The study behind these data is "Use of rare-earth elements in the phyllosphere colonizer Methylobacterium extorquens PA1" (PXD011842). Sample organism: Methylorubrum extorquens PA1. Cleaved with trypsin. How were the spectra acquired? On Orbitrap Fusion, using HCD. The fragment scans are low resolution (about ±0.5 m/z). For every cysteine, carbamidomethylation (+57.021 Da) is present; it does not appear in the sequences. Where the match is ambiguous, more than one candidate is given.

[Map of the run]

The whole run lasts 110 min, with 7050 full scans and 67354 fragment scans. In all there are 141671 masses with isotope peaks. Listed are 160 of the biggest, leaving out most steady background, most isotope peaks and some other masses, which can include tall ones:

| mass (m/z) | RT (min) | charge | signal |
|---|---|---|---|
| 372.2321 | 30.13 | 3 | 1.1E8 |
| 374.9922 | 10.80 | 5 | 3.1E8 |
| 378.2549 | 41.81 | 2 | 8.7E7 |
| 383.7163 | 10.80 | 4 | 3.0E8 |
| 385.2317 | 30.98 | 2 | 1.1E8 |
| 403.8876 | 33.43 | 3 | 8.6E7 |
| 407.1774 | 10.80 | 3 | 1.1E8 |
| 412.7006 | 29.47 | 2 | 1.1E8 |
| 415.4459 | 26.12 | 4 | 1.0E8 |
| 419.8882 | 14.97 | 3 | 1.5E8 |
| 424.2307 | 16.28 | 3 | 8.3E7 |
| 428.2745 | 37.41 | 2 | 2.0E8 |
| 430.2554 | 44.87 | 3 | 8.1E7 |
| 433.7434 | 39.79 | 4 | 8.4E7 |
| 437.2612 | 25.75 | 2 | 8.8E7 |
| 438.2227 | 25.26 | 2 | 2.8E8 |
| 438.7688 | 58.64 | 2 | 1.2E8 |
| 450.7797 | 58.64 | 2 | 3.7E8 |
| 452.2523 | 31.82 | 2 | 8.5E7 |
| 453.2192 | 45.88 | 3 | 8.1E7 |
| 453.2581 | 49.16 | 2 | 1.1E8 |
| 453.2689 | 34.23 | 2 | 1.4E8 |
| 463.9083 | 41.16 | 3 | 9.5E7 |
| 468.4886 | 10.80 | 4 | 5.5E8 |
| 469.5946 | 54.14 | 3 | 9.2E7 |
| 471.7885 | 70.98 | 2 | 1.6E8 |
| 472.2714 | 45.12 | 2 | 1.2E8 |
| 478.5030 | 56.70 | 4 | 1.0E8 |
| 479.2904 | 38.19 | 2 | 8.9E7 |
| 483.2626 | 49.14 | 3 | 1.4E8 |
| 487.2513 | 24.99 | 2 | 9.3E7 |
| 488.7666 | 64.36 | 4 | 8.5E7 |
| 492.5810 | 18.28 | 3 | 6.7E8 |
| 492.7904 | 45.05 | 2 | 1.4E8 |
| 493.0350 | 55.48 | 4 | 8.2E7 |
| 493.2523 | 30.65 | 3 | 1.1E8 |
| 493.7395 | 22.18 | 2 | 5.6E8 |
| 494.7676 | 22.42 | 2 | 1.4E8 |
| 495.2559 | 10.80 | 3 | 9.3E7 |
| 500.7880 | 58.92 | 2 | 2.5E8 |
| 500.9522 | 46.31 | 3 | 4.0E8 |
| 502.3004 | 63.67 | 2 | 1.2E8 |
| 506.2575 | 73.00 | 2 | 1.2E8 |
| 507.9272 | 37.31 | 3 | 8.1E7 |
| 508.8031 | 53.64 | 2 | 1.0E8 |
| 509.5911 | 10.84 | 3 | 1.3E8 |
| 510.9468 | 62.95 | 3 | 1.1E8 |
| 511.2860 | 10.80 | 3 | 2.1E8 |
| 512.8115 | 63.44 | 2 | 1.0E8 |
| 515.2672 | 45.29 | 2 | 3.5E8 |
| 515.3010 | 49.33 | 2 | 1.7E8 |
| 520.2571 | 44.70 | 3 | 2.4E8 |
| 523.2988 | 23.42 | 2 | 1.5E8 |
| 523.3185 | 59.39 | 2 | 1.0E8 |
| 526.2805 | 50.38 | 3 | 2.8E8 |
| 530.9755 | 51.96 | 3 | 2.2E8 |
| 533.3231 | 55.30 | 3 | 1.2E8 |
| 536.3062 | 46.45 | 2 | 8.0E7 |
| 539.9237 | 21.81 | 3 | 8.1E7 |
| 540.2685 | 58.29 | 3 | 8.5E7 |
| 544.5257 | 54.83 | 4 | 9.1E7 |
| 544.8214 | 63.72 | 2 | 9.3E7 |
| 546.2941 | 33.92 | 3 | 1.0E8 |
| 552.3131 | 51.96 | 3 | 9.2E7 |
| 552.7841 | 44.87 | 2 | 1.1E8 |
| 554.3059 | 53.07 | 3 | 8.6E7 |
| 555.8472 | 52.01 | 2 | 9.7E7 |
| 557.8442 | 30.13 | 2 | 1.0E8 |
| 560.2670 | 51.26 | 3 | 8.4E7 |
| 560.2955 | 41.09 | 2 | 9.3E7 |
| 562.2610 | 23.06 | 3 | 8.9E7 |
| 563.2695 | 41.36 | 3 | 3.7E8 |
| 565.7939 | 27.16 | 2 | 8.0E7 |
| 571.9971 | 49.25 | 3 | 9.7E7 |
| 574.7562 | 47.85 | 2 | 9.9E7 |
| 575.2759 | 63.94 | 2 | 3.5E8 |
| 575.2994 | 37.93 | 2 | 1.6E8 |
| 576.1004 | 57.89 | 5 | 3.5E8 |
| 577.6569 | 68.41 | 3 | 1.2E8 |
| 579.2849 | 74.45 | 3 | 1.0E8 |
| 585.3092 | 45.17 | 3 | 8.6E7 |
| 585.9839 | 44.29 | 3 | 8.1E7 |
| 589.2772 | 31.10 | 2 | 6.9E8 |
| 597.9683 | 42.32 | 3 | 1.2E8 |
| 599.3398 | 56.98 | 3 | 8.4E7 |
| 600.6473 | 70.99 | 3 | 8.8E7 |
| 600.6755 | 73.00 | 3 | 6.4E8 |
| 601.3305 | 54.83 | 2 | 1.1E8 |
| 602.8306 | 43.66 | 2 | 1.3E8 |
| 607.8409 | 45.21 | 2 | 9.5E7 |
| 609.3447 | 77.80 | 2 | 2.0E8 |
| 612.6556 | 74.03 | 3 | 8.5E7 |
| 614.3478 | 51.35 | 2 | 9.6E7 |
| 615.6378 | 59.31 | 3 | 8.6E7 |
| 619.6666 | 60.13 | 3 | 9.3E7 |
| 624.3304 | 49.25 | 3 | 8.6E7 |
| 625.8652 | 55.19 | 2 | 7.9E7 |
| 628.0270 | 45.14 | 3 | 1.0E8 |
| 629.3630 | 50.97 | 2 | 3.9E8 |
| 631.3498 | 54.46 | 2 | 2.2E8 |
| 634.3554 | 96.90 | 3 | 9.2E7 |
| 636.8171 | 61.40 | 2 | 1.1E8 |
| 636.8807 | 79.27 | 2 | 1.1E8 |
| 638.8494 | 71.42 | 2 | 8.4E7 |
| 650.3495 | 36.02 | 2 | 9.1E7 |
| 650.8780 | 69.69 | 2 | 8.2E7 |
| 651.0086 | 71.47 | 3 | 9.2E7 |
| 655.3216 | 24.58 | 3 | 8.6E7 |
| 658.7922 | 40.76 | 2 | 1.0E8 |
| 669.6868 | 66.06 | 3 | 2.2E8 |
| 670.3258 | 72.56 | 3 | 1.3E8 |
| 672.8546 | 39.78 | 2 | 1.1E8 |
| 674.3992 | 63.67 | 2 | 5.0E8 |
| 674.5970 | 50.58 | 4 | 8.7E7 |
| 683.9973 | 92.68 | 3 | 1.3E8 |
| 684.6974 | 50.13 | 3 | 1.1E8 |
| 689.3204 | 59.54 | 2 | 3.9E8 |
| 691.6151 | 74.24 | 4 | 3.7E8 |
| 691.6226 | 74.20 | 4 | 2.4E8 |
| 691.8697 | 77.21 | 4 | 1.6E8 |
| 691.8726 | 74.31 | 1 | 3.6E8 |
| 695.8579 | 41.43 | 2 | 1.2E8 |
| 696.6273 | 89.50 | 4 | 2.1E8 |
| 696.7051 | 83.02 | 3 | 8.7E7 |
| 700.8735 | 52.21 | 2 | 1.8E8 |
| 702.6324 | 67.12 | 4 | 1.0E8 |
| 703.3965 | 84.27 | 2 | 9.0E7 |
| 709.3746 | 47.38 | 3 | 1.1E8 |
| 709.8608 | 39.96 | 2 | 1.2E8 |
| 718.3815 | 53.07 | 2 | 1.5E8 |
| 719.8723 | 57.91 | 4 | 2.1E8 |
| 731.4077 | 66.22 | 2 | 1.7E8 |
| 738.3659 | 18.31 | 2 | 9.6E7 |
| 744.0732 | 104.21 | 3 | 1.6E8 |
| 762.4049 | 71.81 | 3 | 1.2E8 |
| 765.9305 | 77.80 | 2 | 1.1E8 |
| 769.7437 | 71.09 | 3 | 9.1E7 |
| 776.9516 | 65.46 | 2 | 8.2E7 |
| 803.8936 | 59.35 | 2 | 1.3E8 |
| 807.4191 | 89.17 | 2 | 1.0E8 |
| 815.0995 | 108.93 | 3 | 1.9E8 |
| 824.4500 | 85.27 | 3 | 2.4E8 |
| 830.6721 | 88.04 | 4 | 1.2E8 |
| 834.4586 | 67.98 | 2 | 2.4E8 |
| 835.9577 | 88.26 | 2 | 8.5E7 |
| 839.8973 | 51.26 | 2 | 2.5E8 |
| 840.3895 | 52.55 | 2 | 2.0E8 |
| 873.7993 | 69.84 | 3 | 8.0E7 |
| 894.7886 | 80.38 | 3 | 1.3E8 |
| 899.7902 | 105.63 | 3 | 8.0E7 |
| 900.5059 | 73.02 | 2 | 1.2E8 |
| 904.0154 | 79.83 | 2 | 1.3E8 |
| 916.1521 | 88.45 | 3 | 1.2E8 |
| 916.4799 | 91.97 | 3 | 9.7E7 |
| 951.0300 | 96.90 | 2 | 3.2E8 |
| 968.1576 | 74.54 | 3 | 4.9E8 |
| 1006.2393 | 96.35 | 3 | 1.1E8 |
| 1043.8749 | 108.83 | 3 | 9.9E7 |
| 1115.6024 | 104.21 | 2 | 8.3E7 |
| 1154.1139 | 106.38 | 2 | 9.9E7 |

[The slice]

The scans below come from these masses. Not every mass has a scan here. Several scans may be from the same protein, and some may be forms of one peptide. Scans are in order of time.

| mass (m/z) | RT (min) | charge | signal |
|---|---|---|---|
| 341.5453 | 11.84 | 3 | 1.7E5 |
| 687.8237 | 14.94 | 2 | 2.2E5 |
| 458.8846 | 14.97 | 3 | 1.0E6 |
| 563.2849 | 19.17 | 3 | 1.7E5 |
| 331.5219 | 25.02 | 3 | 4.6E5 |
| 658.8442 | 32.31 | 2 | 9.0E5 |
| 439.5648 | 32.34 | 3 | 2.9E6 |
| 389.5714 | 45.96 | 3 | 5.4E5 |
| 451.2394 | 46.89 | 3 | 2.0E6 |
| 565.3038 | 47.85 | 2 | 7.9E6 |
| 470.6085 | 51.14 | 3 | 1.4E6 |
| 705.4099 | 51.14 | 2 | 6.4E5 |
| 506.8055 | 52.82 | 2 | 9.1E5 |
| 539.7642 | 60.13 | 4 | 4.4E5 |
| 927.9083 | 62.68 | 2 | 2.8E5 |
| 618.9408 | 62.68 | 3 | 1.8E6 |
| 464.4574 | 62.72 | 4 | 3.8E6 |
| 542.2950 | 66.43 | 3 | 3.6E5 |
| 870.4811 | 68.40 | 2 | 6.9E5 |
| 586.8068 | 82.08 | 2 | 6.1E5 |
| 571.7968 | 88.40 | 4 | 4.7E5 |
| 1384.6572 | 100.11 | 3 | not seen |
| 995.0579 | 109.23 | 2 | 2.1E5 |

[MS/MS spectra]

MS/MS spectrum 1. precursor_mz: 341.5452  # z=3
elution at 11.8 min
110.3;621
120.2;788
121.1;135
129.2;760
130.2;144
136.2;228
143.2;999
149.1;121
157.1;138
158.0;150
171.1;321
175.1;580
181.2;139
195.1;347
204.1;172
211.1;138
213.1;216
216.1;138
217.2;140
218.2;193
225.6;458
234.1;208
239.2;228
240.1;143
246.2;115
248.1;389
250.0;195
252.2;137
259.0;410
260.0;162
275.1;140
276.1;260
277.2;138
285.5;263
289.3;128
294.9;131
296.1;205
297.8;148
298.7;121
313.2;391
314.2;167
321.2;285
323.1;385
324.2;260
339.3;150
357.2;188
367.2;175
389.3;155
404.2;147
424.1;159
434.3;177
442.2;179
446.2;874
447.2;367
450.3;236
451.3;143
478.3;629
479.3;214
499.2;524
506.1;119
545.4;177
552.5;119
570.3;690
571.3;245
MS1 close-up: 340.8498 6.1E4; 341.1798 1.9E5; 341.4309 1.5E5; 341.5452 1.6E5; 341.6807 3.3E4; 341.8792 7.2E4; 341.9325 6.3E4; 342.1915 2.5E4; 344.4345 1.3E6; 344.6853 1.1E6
Annotation: {"175.1": "y1 +R", "276.1": "y2 +T", "389.3": "y3 +L", "446.2": "y4 +G", "545.4": "y5 +V", "171.1": "b3^2 +RLA", "478.3": "b4 +H", "289.3": "b5^2 +V", "129.2": "a1", "313.2": "a3", "252.2": "b2-18 or y7^3", "110.3": "immonium H", "479.3": "b4 iso1"}
Candidate: RLAHVGLTR [75%]

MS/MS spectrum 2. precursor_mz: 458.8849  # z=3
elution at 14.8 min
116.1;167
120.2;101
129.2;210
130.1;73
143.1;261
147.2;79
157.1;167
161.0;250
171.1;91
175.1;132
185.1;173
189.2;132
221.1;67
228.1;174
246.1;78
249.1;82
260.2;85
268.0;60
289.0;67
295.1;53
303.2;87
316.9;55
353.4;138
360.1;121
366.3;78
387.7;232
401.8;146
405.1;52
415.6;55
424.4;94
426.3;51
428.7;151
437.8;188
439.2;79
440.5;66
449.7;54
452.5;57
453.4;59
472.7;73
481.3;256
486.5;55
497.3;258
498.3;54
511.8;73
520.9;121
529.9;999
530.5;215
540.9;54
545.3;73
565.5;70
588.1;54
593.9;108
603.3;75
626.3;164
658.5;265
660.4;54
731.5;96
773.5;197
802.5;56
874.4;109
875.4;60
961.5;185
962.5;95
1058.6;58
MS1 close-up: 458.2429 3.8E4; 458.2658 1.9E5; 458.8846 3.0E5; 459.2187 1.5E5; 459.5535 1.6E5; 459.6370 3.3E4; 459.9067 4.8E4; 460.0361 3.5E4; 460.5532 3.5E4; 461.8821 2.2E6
Annotation: {"175.1": "y1 +R", "303.2": "y2 +Q", "360.1": "y3 +G", "497.3": "y4 +H", "249.1": "y4^2", "626.3": "y5 +E", "773.5": "y6 +F", "387.7": "y6^2", "874.4": "y7 +T", "437.8": "y7^2", "961.5": "y8 +S", "481.3": "y8^2", "1058.6": "y9 +P", "529.9": "y9^2", "565.5": "y10^2 +A", "593.9": "y11^2 +G", "189.2": "b2 +ST", "246.1": "b3 +G", "157.1": "y1-18", "520.9": "y9-18^2", "171.1": "b2-18", "228.1": "b3-18", "366.3": "b8-18^2", "161.0": "a2", "120.2": "immonium F", "498.3": "y4 iso1", "875.4": "y7 iso1", "962.5": "y8 iso1"}
Candidate: STGAPSTFEHGQR [99%]

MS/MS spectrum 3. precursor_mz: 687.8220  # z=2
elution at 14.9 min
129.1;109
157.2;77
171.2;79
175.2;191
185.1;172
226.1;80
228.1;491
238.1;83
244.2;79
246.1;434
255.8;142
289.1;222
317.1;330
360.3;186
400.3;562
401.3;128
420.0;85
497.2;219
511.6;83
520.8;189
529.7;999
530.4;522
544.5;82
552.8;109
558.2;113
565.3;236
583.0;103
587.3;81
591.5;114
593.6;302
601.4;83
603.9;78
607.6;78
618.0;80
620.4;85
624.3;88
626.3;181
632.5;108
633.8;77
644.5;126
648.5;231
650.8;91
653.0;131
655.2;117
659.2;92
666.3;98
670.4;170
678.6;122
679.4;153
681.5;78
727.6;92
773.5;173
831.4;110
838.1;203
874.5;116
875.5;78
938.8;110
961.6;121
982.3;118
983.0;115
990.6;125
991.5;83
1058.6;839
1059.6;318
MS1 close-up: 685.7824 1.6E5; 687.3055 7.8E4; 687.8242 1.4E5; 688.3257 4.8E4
Same neutral mass as scan 2, in a different charge state and at about the same time. Recurring here: that scan's y5, y6, y7, y8, y9, y9^2, y10^2 and y11^2.
Annotation: {"175.2": "y1 +R", "360.3": "y3 +GQ", "497.2": "y4 +H", "626.3": "y5 +E", "773.5": "y6 +F", "874.5": "y7 +T", "961.6": "y8 +S", "1058.6": "y9 +P", "529.7": "y9^2", "565.3": "y10^2 +A", "593.6": "y11^2 +G", "644.5": "y12^2 +T", "246.1": "b3 +STG", "317.1": "b4 +A", "157.2": "y1-18", "171.2": "b2-18", "228.1": "b3-18", "875.5": "y7 iso1", "1059.6": "y9 iso1"}
Candidate: STGAPSTFEHGQR [99%]

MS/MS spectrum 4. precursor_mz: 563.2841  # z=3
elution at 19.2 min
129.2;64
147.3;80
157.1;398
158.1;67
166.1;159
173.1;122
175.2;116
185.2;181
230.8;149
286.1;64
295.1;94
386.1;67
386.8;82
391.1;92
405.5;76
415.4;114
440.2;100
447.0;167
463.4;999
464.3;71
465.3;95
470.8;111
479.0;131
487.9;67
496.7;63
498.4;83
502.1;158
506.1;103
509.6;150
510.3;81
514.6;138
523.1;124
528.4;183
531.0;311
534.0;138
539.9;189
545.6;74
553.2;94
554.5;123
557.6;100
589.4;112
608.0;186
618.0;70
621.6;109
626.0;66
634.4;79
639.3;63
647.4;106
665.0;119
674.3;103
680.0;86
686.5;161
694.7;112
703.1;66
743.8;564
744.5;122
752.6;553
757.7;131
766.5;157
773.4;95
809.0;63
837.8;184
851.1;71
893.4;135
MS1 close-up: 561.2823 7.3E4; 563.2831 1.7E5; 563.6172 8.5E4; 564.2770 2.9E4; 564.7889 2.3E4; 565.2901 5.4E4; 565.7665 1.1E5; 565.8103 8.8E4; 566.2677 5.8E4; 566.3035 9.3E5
Annotation: {"175.2": "y1 +R", "166.1": "y2^2 +R", "230.8": "y3^2 +E", "589.4": "y4 +E", "752.6": "y13^2", "809.0": "y14^2 +I", "539.9": "y14^3", "185.2": "b2 +AI", "757.7": "b14^2", "157.1": "a2 or y1-18", "557.6": "precursor-18^3"}
Candidate: AIDESGRAGLEEERR [99%]

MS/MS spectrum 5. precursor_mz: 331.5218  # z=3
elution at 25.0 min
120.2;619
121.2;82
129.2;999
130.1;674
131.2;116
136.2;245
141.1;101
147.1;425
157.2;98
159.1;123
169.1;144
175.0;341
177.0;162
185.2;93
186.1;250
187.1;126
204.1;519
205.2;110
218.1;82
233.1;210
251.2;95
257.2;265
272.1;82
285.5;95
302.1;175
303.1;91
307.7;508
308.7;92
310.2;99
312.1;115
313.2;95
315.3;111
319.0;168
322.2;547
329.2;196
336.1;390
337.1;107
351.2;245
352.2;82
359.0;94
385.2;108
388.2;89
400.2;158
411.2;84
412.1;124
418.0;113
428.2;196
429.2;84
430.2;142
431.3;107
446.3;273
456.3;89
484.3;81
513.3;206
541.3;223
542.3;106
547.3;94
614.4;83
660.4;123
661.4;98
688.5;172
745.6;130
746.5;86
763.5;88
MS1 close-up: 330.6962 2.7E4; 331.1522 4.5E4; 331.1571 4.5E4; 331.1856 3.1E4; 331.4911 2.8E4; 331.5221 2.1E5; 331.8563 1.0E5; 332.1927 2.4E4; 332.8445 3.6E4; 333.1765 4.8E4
Annotation: {"147.1": "y1 +K", "204.1": "y2 +G", "351.2": "y3 +F", "418.0": "y7^2", "446.3": "y8^2 +G", "159.1": "b2 +TG", "430.2": "b4 +DR", "129.2": "y1-18", "186.1": "y2-18", "120.2": "immonium F", "352.2": "y3 iso1"}
Candidate: TGDRVLFGK [99%]

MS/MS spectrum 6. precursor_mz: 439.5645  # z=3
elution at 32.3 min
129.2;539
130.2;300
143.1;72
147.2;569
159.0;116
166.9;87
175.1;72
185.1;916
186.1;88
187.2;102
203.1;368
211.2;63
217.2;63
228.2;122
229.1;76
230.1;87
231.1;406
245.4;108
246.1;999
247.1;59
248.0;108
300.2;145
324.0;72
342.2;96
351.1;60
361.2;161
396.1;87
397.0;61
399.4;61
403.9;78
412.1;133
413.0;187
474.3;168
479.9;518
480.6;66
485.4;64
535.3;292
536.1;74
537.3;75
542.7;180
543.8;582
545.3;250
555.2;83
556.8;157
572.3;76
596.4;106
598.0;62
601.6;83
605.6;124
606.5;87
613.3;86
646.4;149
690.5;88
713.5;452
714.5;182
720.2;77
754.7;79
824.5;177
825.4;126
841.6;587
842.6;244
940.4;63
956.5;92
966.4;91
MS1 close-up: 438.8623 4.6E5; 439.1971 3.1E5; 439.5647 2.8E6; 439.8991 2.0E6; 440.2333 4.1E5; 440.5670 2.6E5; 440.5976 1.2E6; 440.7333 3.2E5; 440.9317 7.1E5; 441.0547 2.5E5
Annotation: {"147.2": "y1 +K", "246.1": "y2 +V", "361.2": "y3 +D", "474.3": "y4 +L", "545.3": "y5 +A", "646.4": "y6 +T", "479.9": "y9^2 +GRV", "543.8": "y10^2 +Q", "601.6": "y11^2 +D", "231.1": "b2 +DD", "572.3": "b5 +QGR", "956.5": "b9", "228.2": "y2-18", "342.2": "b3-17", "555.2": "b5-17", "203.1": "a2"}
Candidate: DDQGRVTALDVK [99%]

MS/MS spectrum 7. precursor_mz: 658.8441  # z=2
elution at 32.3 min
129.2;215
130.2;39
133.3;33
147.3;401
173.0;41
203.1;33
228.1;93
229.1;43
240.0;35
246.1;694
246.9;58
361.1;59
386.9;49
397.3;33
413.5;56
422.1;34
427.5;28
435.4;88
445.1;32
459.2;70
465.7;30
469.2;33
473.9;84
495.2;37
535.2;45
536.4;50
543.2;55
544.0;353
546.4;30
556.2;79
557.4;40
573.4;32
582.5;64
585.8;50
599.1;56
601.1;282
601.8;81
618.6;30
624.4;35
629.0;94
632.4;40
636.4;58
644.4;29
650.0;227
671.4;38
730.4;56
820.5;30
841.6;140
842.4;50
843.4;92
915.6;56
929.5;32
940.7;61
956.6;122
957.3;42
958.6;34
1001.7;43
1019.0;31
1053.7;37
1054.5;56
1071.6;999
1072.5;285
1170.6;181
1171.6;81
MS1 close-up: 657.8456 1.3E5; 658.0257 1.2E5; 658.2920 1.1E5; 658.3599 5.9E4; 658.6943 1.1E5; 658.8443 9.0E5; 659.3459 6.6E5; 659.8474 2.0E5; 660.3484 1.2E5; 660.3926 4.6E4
Same neutral mass as scan 6, at another charge and at about the same time. The peaks in common include that scan's b9, y1, y2, y3, y10^2 and y11^2.
Annotation: {"147.3": "y1 +K", "246.1": "y2 +V", "361.1": "y3 +D", "544.0": "y10^2", "601.8": "y11^2 +D", "671.4": "b6", "843.4": "b8 +TA", "956.6": "b9 +L", "1071.6": "b10 +D", "1170.6": "b11 +V", "129.2": "y1-18", "228.1": "y2-18", "940.7": "y9-18", "1054.5": "b10-17", "203.1": "a2", "650.0": "precursor-18^2", "1072.5": "b10 iso1", "1171.6": "b11 iso1"}
Candidate: DDQGRVTALDVK [99%]

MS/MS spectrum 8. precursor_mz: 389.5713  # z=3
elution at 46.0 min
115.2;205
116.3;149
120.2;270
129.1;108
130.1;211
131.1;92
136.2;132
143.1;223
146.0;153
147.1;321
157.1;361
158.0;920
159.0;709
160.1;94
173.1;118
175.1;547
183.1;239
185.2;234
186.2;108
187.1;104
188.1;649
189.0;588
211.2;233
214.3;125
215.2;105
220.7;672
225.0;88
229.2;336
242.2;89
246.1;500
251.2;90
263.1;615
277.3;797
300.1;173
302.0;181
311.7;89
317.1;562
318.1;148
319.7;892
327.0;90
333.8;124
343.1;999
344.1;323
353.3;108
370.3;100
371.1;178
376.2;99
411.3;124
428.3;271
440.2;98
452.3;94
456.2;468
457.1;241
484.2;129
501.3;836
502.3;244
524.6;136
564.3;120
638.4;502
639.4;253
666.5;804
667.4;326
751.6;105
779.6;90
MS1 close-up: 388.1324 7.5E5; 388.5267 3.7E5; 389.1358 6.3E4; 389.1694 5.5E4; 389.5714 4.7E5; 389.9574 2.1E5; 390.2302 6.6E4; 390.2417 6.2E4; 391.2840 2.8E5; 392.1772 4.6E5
Annotation: {"175.1": "y1 +R", "246.1": "y2 +A", "317.1": "y3 +A", "501.3": "y5 +LA", "251.2": "y5^2", "343.1": "b3 +ADR", "456.2": "b4 +I", "277.3": "b5^2 +P", "333.8": "b6^2 +L", "157.1": "y1-18", "300.1": "y3-17", "371.1": "y4-17", "502.3": "y5 iso1"}
Candidate: ADRIPLLAAAR [99%]

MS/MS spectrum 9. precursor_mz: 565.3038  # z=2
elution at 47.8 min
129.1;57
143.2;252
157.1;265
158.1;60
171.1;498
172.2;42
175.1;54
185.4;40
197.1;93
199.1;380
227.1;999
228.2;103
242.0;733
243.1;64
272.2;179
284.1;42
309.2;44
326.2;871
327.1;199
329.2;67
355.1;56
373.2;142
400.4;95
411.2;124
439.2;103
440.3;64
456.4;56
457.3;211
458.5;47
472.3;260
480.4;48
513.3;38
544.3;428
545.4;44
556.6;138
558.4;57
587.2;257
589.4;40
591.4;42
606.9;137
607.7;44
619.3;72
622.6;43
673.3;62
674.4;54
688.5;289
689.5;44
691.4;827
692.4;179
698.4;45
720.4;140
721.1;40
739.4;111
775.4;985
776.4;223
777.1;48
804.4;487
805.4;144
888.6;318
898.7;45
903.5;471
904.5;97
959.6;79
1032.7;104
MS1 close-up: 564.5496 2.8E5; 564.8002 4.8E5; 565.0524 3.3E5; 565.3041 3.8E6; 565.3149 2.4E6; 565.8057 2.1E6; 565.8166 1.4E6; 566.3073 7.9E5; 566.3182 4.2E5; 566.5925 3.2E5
Annotation: {"175.1": "y1 +R", "400.4": "y4 +PAG", "457.3": "y5 +G", "544.3": "y6 +S", "691.4": "y7 +F", "804.4": "y8 +I", "903.5": "y9 +V", "1032.7": "y10 +E", "227.1": "b2 +PE", "326.2": "b3 +V", "439.2": "b4 +I", "157.1": "y1-18", "309.2": "b3-17", "199.1": "a2", "411.2": "a4", "558.4": "a5", "556.6": "precursor-18^2", "458.5": "y5 iso1", "545.4": "y6 iso1", "692.4": "y7 iso1", "805.4": "y8 iso1", "904.5": "y9 iso1"}
Candidate: PEVIFSGPAGR [99%]

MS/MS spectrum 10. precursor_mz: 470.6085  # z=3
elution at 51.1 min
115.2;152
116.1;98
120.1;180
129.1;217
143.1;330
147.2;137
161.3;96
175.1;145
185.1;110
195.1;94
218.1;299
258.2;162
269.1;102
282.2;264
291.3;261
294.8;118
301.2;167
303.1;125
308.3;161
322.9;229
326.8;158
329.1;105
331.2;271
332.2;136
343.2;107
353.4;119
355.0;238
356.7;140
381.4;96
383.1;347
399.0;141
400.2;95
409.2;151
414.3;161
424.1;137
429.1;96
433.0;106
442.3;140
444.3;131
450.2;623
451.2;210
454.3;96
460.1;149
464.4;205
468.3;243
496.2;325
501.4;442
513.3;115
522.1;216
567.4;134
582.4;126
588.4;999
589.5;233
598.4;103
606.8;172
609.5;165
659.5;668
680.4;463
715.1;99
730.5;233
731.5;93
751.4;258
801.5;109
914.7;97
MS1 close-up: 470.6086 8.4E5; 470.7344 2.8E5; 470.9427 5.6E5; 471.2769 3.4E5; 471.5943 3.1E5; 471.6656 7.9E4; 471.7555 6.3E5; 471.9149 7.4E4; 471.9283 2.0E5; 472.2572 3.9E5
Annotation: {"147.2": "y1 +K", "218.1": "y2 +A", "331.2": "y3 +I", "444.3": "y4 +L", "501.4": "y5 +G", "588.4": "y6 +S", "294.8": "y6^2", "659.5": "y7 +A", "730.5": "y8 +A", "801.5": "y9 +A", "914.7": "y10 +L", "383.1": "b4", "496.2": "b5 +I", "680.4": "b7 +LA", "751.4": "b8 +A", "129.1": "y1-18", "468.3": "a5", "589.5": "y6 iso1", "731.5": "y8 iso1"}
Candidate: STGHILAAASGLIAK [99%]

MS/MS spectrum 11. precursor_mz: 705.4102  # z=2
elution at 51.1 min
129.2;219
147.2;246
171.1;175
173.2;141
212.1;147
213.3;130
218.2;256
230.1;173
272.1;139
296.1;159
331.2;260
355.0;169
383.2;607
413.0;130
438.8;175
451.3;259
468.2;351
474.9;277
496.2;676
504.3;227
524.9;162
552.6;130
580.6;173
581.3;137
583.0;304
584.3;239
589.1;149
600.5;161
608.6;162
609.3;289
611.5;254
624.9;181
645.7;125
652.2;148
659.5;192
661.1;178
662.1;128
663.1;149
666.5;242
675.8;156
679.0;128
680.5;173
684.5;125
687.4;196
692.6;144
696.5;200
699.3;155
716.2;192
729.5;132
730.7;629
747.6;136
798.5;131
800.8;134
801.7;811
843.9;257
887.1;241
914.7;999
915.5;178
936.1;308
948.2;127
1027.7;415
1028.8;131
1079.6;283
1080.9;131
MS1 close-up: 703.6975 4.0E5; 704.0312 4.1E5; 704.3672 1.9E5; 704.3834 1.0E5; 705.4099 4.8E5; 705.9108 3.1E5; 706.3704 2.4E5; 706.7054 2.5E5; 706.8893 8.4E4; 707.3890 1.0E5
The same neutral mass as scan 10, in a different charge state and at about the same time. Recurring here: scan 10's b5, b7, y1, y3, y7, y8, y9 and y10.
Annotation: {"147.2": "y1 +K", "331.2": "y3 +IA", "659.5": "y7", "730.7": "y8 +A", "801.7": "y9 +A", "914.7": "y10 +L", "1027.7": "y11 +I", "583.0": "y12^2 +H", "611.5": "y13^2 +G", "383.2": "b4", "496.2": "b5 +I", "609.3": "b6 +L", "680.5": "b7 +A", "1079.6": "b12", "129.2": "y1-18", "171.1": "b2-18", "581.3": "a6", "218.2": "y2 or a3", "696.5": "precursor-18^2", "915.5": "y10 iso1", "1028.8": "y11 iso1"}
Candidate: STGHILAAASGLIAK [99%]

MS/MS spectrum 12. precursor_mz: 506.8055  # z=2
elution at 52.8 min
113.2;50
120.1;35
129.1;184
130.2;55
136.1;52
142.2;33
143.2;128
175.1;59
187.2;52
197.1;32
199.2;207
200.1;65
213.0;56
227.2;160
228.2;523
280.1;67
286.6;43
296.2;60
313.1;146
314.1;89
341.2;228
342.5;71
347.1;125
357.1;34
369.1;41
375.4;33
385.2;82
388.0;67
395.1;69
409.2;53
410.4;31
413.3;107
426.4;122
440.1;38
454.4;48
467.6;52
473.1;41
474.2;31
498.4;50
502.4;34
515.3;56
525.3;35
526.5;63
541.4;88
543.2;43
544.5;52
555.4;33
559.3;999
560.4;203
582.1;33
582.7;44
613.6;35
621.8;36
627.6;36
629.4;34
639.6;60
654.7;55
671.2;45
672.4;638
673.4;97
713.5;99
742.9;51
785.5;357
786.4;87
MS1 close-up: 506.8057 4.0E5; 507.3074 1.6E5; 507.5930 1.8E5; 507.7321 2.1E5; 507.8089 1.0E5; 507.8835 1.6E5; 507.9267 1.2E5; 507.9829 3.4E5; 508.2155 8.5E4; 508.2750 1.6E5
Annotation: {"347.1": "y3 +TVK", "559.3": "y5 +PD", "672.4": "y6 +I", "785.5": "y7 +I", "228.2": "b3 +GGI", "341.2": "b4 +I", "454.4": "b5 +I", "129.1": "y1-18", "560.4": "y5 iso1", "673.4": "y6 iso1", "786.4": "y7 iso1"}
Candidate: GGIIIPDTVK [90%]

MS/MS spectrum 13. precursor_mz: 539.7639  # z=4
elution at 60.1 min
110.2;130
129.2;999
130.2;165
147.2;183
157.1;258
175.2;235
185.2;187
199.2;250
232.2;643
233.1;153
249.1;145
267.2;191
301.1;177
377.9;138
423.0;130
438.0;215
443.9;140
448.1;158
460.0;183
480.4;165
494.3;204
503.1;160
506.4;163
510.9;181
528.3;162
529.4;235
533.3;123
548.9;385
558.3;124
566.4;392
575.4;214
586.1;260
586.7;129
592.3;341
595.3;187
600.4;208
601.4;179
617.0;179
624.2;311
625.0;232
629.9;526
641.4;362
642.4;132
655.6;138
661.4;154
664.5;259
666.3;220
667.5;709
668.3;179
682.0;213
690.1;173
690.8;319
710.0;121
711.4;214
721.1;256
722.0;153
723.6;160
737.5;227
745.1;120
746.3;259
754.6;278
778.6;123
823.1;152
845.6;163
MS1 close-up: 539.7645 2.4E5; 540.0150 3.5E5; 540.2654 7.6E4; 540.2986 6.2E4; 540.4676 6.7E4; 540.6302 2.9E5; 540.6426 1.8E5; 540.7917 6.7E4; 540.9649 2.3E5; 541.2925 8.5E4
Annotation: {"175.2": "y1 +R", "232.2": "y2 +G", "641.4": "y5 +FFD", "778.6": "y6 +H", "510.9": "y9^2 +GAN", "575.4": "y10^2 +E", "690.8": "y12^2 +MV", "754.6": "y13^2 +Q", "592.3": "y15^3 +EH", "629.9": "y16^3 +I", "667.5": "y17^3 +I", "157.1": "b2 +GV", "690.1": "b13^2", "566.4": "y10-18^2", "129.2": "a2", "494.3": "y4 or b5-18", "823.1": "y14^2 or b15-18^2", "110.2": "immonium H", "642.4": "y5 iso1"}
Candidate: GVIIEHQMVEGANHFFDGR [99%]

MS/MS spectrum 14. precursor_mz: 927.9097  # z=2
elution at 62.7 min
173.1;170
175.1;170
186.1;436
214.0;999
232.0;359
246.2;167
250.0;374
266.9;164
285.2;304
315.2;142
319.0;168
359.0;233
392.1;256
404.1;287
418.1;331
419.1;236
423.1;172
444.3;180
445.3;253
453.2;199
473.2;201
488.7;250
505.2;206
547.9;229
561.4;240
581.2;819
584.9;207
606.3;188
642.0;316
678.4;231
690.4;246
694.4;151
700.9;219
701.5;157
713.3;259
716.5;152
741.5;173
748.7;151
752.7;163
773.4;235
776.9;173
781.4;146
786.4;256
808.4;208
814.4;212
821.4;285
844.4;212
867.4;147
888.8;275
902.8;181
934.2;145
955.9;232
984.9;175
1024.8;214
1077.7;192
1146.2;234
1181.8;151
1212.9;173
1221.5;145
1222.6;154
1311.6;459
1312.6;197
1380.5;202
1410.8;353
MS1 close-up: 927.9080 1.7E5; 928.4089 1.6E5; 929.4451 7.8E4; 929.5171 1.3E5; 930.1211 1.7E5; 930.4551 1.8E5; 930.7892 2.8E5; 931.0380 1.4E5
Annotation: {"175.1": "y1 +R", "418.1": "y3 +GW", "581.2": "y4 +Y", "694.4": "y5 +I", "781.4": "y6 +S", "1311.6": "y11", "1410.8": "y12 +V", "821.4": "y14^2 +AC", "214.0": "b2 +NV", "285.2": "b3 +A", "445.3": "b4 +C", "716.5": "b7 +VGD", "814.4": "b8-17", "186.1": "a2", "1312.6": "y11 iso1"}
Candidate: NVACVGDDDQSIYGWR [99%]

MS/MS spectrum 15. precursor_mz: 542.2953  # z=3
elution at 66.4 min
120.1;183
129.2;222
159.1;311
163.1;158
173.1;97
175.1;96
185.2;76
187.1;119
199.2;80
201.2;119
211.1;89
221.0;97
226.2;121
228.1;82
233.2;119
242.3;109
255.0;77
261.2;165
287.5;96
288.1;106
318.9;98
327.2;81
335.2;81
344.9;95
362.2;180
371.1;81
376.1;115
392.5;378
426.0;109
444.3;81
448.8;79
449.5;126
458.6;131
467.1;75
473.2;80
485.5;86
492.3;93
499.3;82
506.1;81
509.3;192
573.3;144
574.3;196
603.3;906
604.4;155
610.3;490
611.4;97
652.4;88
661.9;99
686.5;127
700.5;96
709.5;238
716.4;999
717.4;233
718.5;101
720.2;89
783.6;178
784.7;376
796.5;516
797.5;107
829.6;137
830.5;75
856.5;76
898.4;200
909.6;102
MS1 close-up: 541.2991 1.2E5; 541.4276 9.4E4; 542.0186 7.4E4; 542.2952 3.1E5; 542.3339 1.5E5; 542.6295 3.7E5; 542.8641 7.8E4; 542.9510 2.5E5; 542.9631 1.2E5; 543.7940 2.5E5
Annotation: {"261.2": "y2 +NK", "362.2": "y3 +T", "509.3": "y4 +F", "610.3": "y5 +T", "709.5": "y6 +V", "796.5": "y7 +S", "909.6": "y8 +L", "228.1": "b2 +AR", "163.1": "b3^2 +P", "603.3": "b5 +YD", "716.4": "b6 +I", "829.6": "b7 +L", "129.2": "y1-18", "492.3": "y4-17", "211.1": "b2-17", "120.1": "immonium F", "604.4": "b5 iso1", "611.4": "y5 iso1", "717.4": "b6 iso1", "797.5": "y7 iso1", "830.5": "b7 iso1"}
Candidate: ARPYDILSVTFTNK [99%]

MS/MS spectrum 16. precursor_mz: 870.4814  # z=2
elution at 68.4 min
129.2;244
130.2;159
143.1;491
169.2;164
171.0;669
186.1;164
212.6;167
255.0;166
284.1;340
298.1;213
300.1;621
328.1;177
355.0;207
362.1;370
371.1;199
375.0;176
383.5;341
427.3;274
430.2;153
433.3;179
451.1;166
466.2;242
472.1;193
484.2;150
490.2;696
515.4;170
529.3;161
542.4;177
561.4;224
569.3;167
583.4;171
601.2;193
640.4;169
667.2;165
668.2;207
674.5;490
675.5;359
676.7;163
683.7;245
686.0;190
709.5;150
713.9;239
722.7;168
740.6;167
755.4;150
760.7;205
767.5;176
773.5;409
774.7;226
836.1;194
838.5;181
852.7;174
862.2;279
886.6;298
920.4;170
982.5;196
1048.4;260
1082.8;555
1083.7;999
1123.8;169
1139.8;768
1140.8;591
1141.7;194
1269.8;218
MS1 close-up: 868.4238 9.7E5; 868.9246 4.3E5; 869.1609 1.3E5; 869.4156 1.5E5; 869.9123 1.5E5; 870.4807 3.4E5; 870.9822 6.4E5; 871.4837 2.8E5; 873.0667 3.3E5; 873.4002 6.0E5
Annotation: {"362.1": "y4", "433.3": "y5 +A", "490.2": "y6 +G", "561.4": "y7 +A", "674.5": "y8 +L", "773.5": "y9 +V", "886.6": "y10 +L", "1082.8": "y12 +PV", "1139.8": "y13 +G", "171.0": "b2 +AV", "300.1": "b3 +E", "371.1": "b4 +A", "472.1": "b5 +T", "601.2": "b6 +E", "755.4": "b8 +GP", "129.2": "y1-18", "186.1": "y2-18", "583.4": "b6-18", "640.4": "b7-18", "1048.4": "b11-18", "143.1": "a2", "1140.8": "y13 iso1"}
Candidate: AVEATEGPVLVLAGAGTGK [99%]

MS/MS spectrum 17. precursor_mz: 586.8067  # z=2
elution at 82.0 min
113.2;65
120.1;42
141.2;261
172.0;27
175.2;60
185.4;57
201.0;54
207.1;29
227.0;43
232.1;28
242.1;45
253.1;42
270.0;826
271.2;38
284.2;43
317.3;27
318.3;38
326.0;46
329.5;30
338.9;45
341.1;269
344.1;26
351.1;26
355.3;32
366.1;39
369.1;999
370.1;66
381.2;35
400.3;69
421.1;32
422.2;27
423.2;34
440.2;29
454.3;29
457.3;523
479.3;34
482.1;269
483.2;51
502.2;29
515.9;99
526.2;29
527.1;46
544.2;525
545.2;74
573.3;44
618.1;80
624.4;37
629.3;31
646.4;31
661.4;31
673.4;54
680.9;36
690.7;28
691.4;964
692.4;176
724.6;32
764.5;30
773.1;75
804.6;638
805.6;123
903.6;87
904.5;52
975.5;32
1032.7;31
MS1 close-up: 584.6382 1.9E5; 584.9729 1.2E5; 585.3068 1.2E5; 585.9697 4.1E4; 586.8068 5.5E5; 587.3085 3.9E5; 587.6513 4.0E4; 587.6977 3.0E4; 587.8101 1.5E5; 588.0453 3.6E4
Against scan 9, the neutral mass is about 43.01 Da heavier. Recurring here: that scan's y1, y4, y5, y6, y7, y8 and y9. Moved by the same mass: scan 9's b2 to 270.0, b3 to 369.1, b4 to 482.1.
Annotation: {"175.2": "y1 +R", "232.1": "y2 +G", "400.3": "y4 +PA", "457.3": "y5 +G", "544.2": "y6 +S", "691.4": "y7 +F", "804.6": "y8 +I", "903.6": "y9 +V", "141.2": "b1 +[+43.0058]-P", "270.0": "b2 +E", "369.1": "b3 +V", "482.1": "b4 +I", "629.3": "b5 +F", "440.2": "y5-17", "526.2": "y6-18", "673.4": "y7-18", "351.1": "b3-18", "113.2": "a1", "242.1": "a2", "341.1": "a3", "454.3": "a4", "120.1": "immonium F", "370.1": "b3 iso1", "483.2": "b4 iso1", "545.2": "y6 iso1", "692.4": "y7 iso1", "805.6": "y8 iso1", "904.5": "y9 iso1"}
Candidate: [+43.0058]-PEVIFSGPAGR [85%]

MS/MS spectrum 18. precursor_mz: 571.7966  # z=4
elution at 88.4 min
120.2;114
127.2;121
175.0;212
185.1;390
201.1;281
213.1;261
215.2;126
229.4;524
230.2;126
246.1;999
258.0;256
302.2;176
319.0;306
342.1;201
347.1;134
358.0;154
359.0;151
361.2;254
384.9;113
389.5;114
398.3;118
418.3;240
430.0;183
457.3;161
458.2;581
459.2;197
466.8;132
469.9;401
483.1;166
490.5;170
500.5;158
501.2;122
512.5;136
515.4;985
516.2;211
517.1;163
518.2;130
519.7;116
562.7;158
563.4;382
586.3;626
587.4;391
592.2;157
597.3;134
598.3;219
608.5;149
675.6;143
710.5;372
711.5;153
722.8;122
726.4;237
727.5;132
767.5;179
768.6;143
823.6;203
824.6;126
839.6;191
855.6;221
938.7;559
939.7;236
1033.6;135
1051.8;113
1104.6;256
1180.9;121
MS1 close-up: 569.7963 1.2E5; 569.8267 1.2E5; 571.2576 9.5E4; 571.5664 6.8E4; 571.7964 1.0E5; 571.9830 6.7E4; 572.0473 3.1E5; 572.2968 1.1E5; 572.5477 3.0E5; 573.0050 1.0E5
Annotation: {"175.0": "y1 +R", "246.1": "y2 +A", "361.2": "y3 +D", "466.8": "y9^2", "258.0": "b3 +ADA", "515.4": "b6 +SGI", "598.3": "b7-18", "516.2": "b6 iso1"}
Candidate: ADASGITLTSAPVPAGCALVADAR [90%]

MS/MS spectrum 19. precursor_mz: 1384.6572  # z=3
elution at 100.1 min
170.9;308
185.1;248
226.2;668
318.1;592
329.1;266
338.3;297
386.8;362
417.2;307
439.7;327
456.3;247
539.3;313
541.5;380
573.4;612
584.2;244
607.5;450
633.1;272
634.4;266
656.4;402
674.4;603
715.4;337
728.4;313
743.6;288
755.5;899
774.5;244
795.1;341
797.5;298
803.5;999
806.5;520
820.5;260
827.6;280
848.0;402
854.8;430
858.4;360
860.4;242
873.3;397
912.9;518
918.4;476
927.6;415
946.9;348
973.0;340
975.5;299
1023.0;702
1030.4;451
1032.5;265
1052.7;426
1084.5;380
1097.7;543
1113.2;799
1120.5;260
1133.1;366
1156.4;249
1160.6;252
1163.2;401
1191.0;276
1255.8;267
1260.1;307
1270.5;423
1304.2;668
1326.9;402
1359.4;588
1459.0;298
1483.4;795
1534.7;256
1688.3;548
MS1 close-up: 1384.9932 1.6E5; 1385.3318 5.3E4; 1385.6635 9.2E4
Annotation: -
Candidate: no peptide assigned

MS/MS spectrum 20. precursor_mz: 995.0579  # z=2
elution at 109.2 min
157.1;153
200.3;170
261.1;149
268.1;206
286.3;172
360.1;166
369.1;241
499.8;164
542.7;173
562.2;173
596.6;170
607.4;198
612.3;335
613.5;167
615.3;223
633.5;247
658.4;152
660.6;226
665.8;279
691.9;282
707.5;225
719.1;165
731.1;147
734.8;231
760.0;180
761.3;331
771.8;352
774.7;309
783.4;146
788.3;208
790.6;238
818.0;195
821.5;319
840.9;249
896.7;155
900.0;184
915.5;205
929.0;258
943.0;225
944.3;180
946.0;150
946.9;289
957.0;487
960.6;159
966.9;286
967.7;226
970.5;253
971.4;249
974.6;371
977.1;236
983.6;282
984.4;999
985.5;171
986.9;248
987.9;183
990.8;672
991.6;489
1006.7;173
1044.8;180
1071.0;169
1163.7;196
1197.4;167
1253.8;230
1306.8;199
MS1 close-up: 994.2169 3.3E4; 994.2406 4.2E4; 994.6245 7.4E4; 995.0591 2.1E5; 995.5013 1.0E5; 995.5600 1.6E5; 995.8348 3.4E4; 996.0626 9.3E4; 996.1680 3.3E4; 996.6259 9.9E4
Annotation: {"1044.8": "y9", "596.6": "y10^2 +F", "1306.8": "y11 +D", "286.3": "b3 +LAT", "970.5": "y8-17", "268.1": "b3-18", "984.4": "b10-18", "157.1": "a2"}
Candidate: LATLNAVDFGDLLLLCLK [40%]

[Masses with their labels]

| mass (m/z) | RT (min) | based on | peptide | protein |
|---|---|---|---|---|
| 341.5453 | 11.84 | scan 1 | RLAHVGLTR (uncertain) | DNA 3'-5' helicase (B7KZ31), if the peptide is right |
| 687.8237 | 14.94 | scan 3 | STGAPSTFEHGQR | DNA 3'-5' helicase (B7KZ31) |
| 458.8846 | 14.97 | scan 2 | STGAPSTFEHGQR | DNA 3'-5' helicase (B7KZ31) |
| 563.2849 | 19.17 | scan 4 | AIDESGRAGLEEERR | DNA 3'-5' helicase (B7KZ31) |
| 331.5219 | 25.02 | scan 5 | TGDRVLFGK | groES |
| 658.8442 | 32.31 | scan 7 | DDQGRVTALDVK | groES |
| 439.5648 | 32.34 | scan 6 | DDQGRVTALDVK | groES |
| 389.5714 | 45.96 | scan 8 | ADRIPLLAAAR | DNA 3'-5' helicase (B7KZ31) |
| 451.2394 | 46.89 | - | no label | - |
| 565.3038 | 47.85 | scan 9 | PEVIFSGPAGR | Alpha/beta hydrolase (A0A1S1NVF0) |
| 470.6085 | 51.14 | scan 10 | STGHILAAASGLIAK | DNA 3'-5' helicase (B7KZ31) |
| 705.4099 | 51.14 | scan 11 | STGHILAAASGLIAK | DNA 3'-5' helicase (B7KZ31) |
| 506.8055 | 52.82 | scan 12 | GGIIIPDTVK | a variant or close relative of groES |
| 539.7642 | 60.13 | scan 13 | GVIIEHQMVEGANHFFDGR | Alpha/beta hydrolase (A0A1S1NVF0) |
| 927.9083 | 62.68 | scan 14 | NVACVGDDDQSIYGWR | DNA 3'-5' helicase (B7KZ31) |
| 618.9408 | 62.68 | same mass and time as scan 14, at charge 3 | NVACVGDDDQSIYGWR | DNA 3'-5' helicase (B7KZ31) |
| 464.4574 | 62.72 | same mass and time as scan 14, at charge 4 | NVACVGDDDQSIYGWR | DNA 3'-5' helicase (B7KZ31) |
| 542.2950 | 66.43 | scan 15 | ARPYDILSVTFTNK | DNA 3'-5' helicase (B7KZ31) |
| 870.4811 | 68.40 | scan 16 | AVEATEGPVLVLAGAGTGK | DNA 3'-5' helicase (B7KZ31) |
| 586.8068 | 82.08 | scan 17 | [+43.0058]-PEVIFSGPAGR | Alpha/beta hydrolase (A0A1S1NVF0) |
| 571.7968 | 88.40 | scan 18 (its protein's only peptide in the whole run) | ADASGITLTSAPVPAGCALVADAR | histidine kinase (A0A2N9AY06) (rests on one peptide) |
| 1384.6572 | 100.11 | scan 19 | no label | - |
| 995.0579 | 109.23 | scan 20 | LATLNAVDFGDLLLLCLK (only a guess) | DNA 3'-5' helicase (B7KZ31), if the peptide is right |

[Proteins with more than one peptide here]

- Scans 2, 3, 4, 8, 10, 11, 14, 15 and 16: 7 peptides of DNA 3'-5' helicase (Mchl_0367, B7KZ31, Methylorubrum extorquens). These scans cover residues 54-72, 89-102, 282-297, 325-339, 472-482, 615-629 and 744-756 of its 795 residues. Scans 1 and 20 may belong here too.
- Scans 5, 6, 7 and 12: 3 peptides of Co-chaperonin GroES (groES, B7KWC2, Methylorubrum extorquens) or of its close relatives.
- Scans 9, 13 and 17: 2 peptides of Alpha/beta hydrolase (BK022_24635, A0A1S1NVF0, Methylorubrum extorquens). These scans cover residues 2-12 and 177-195 of its 218 residues.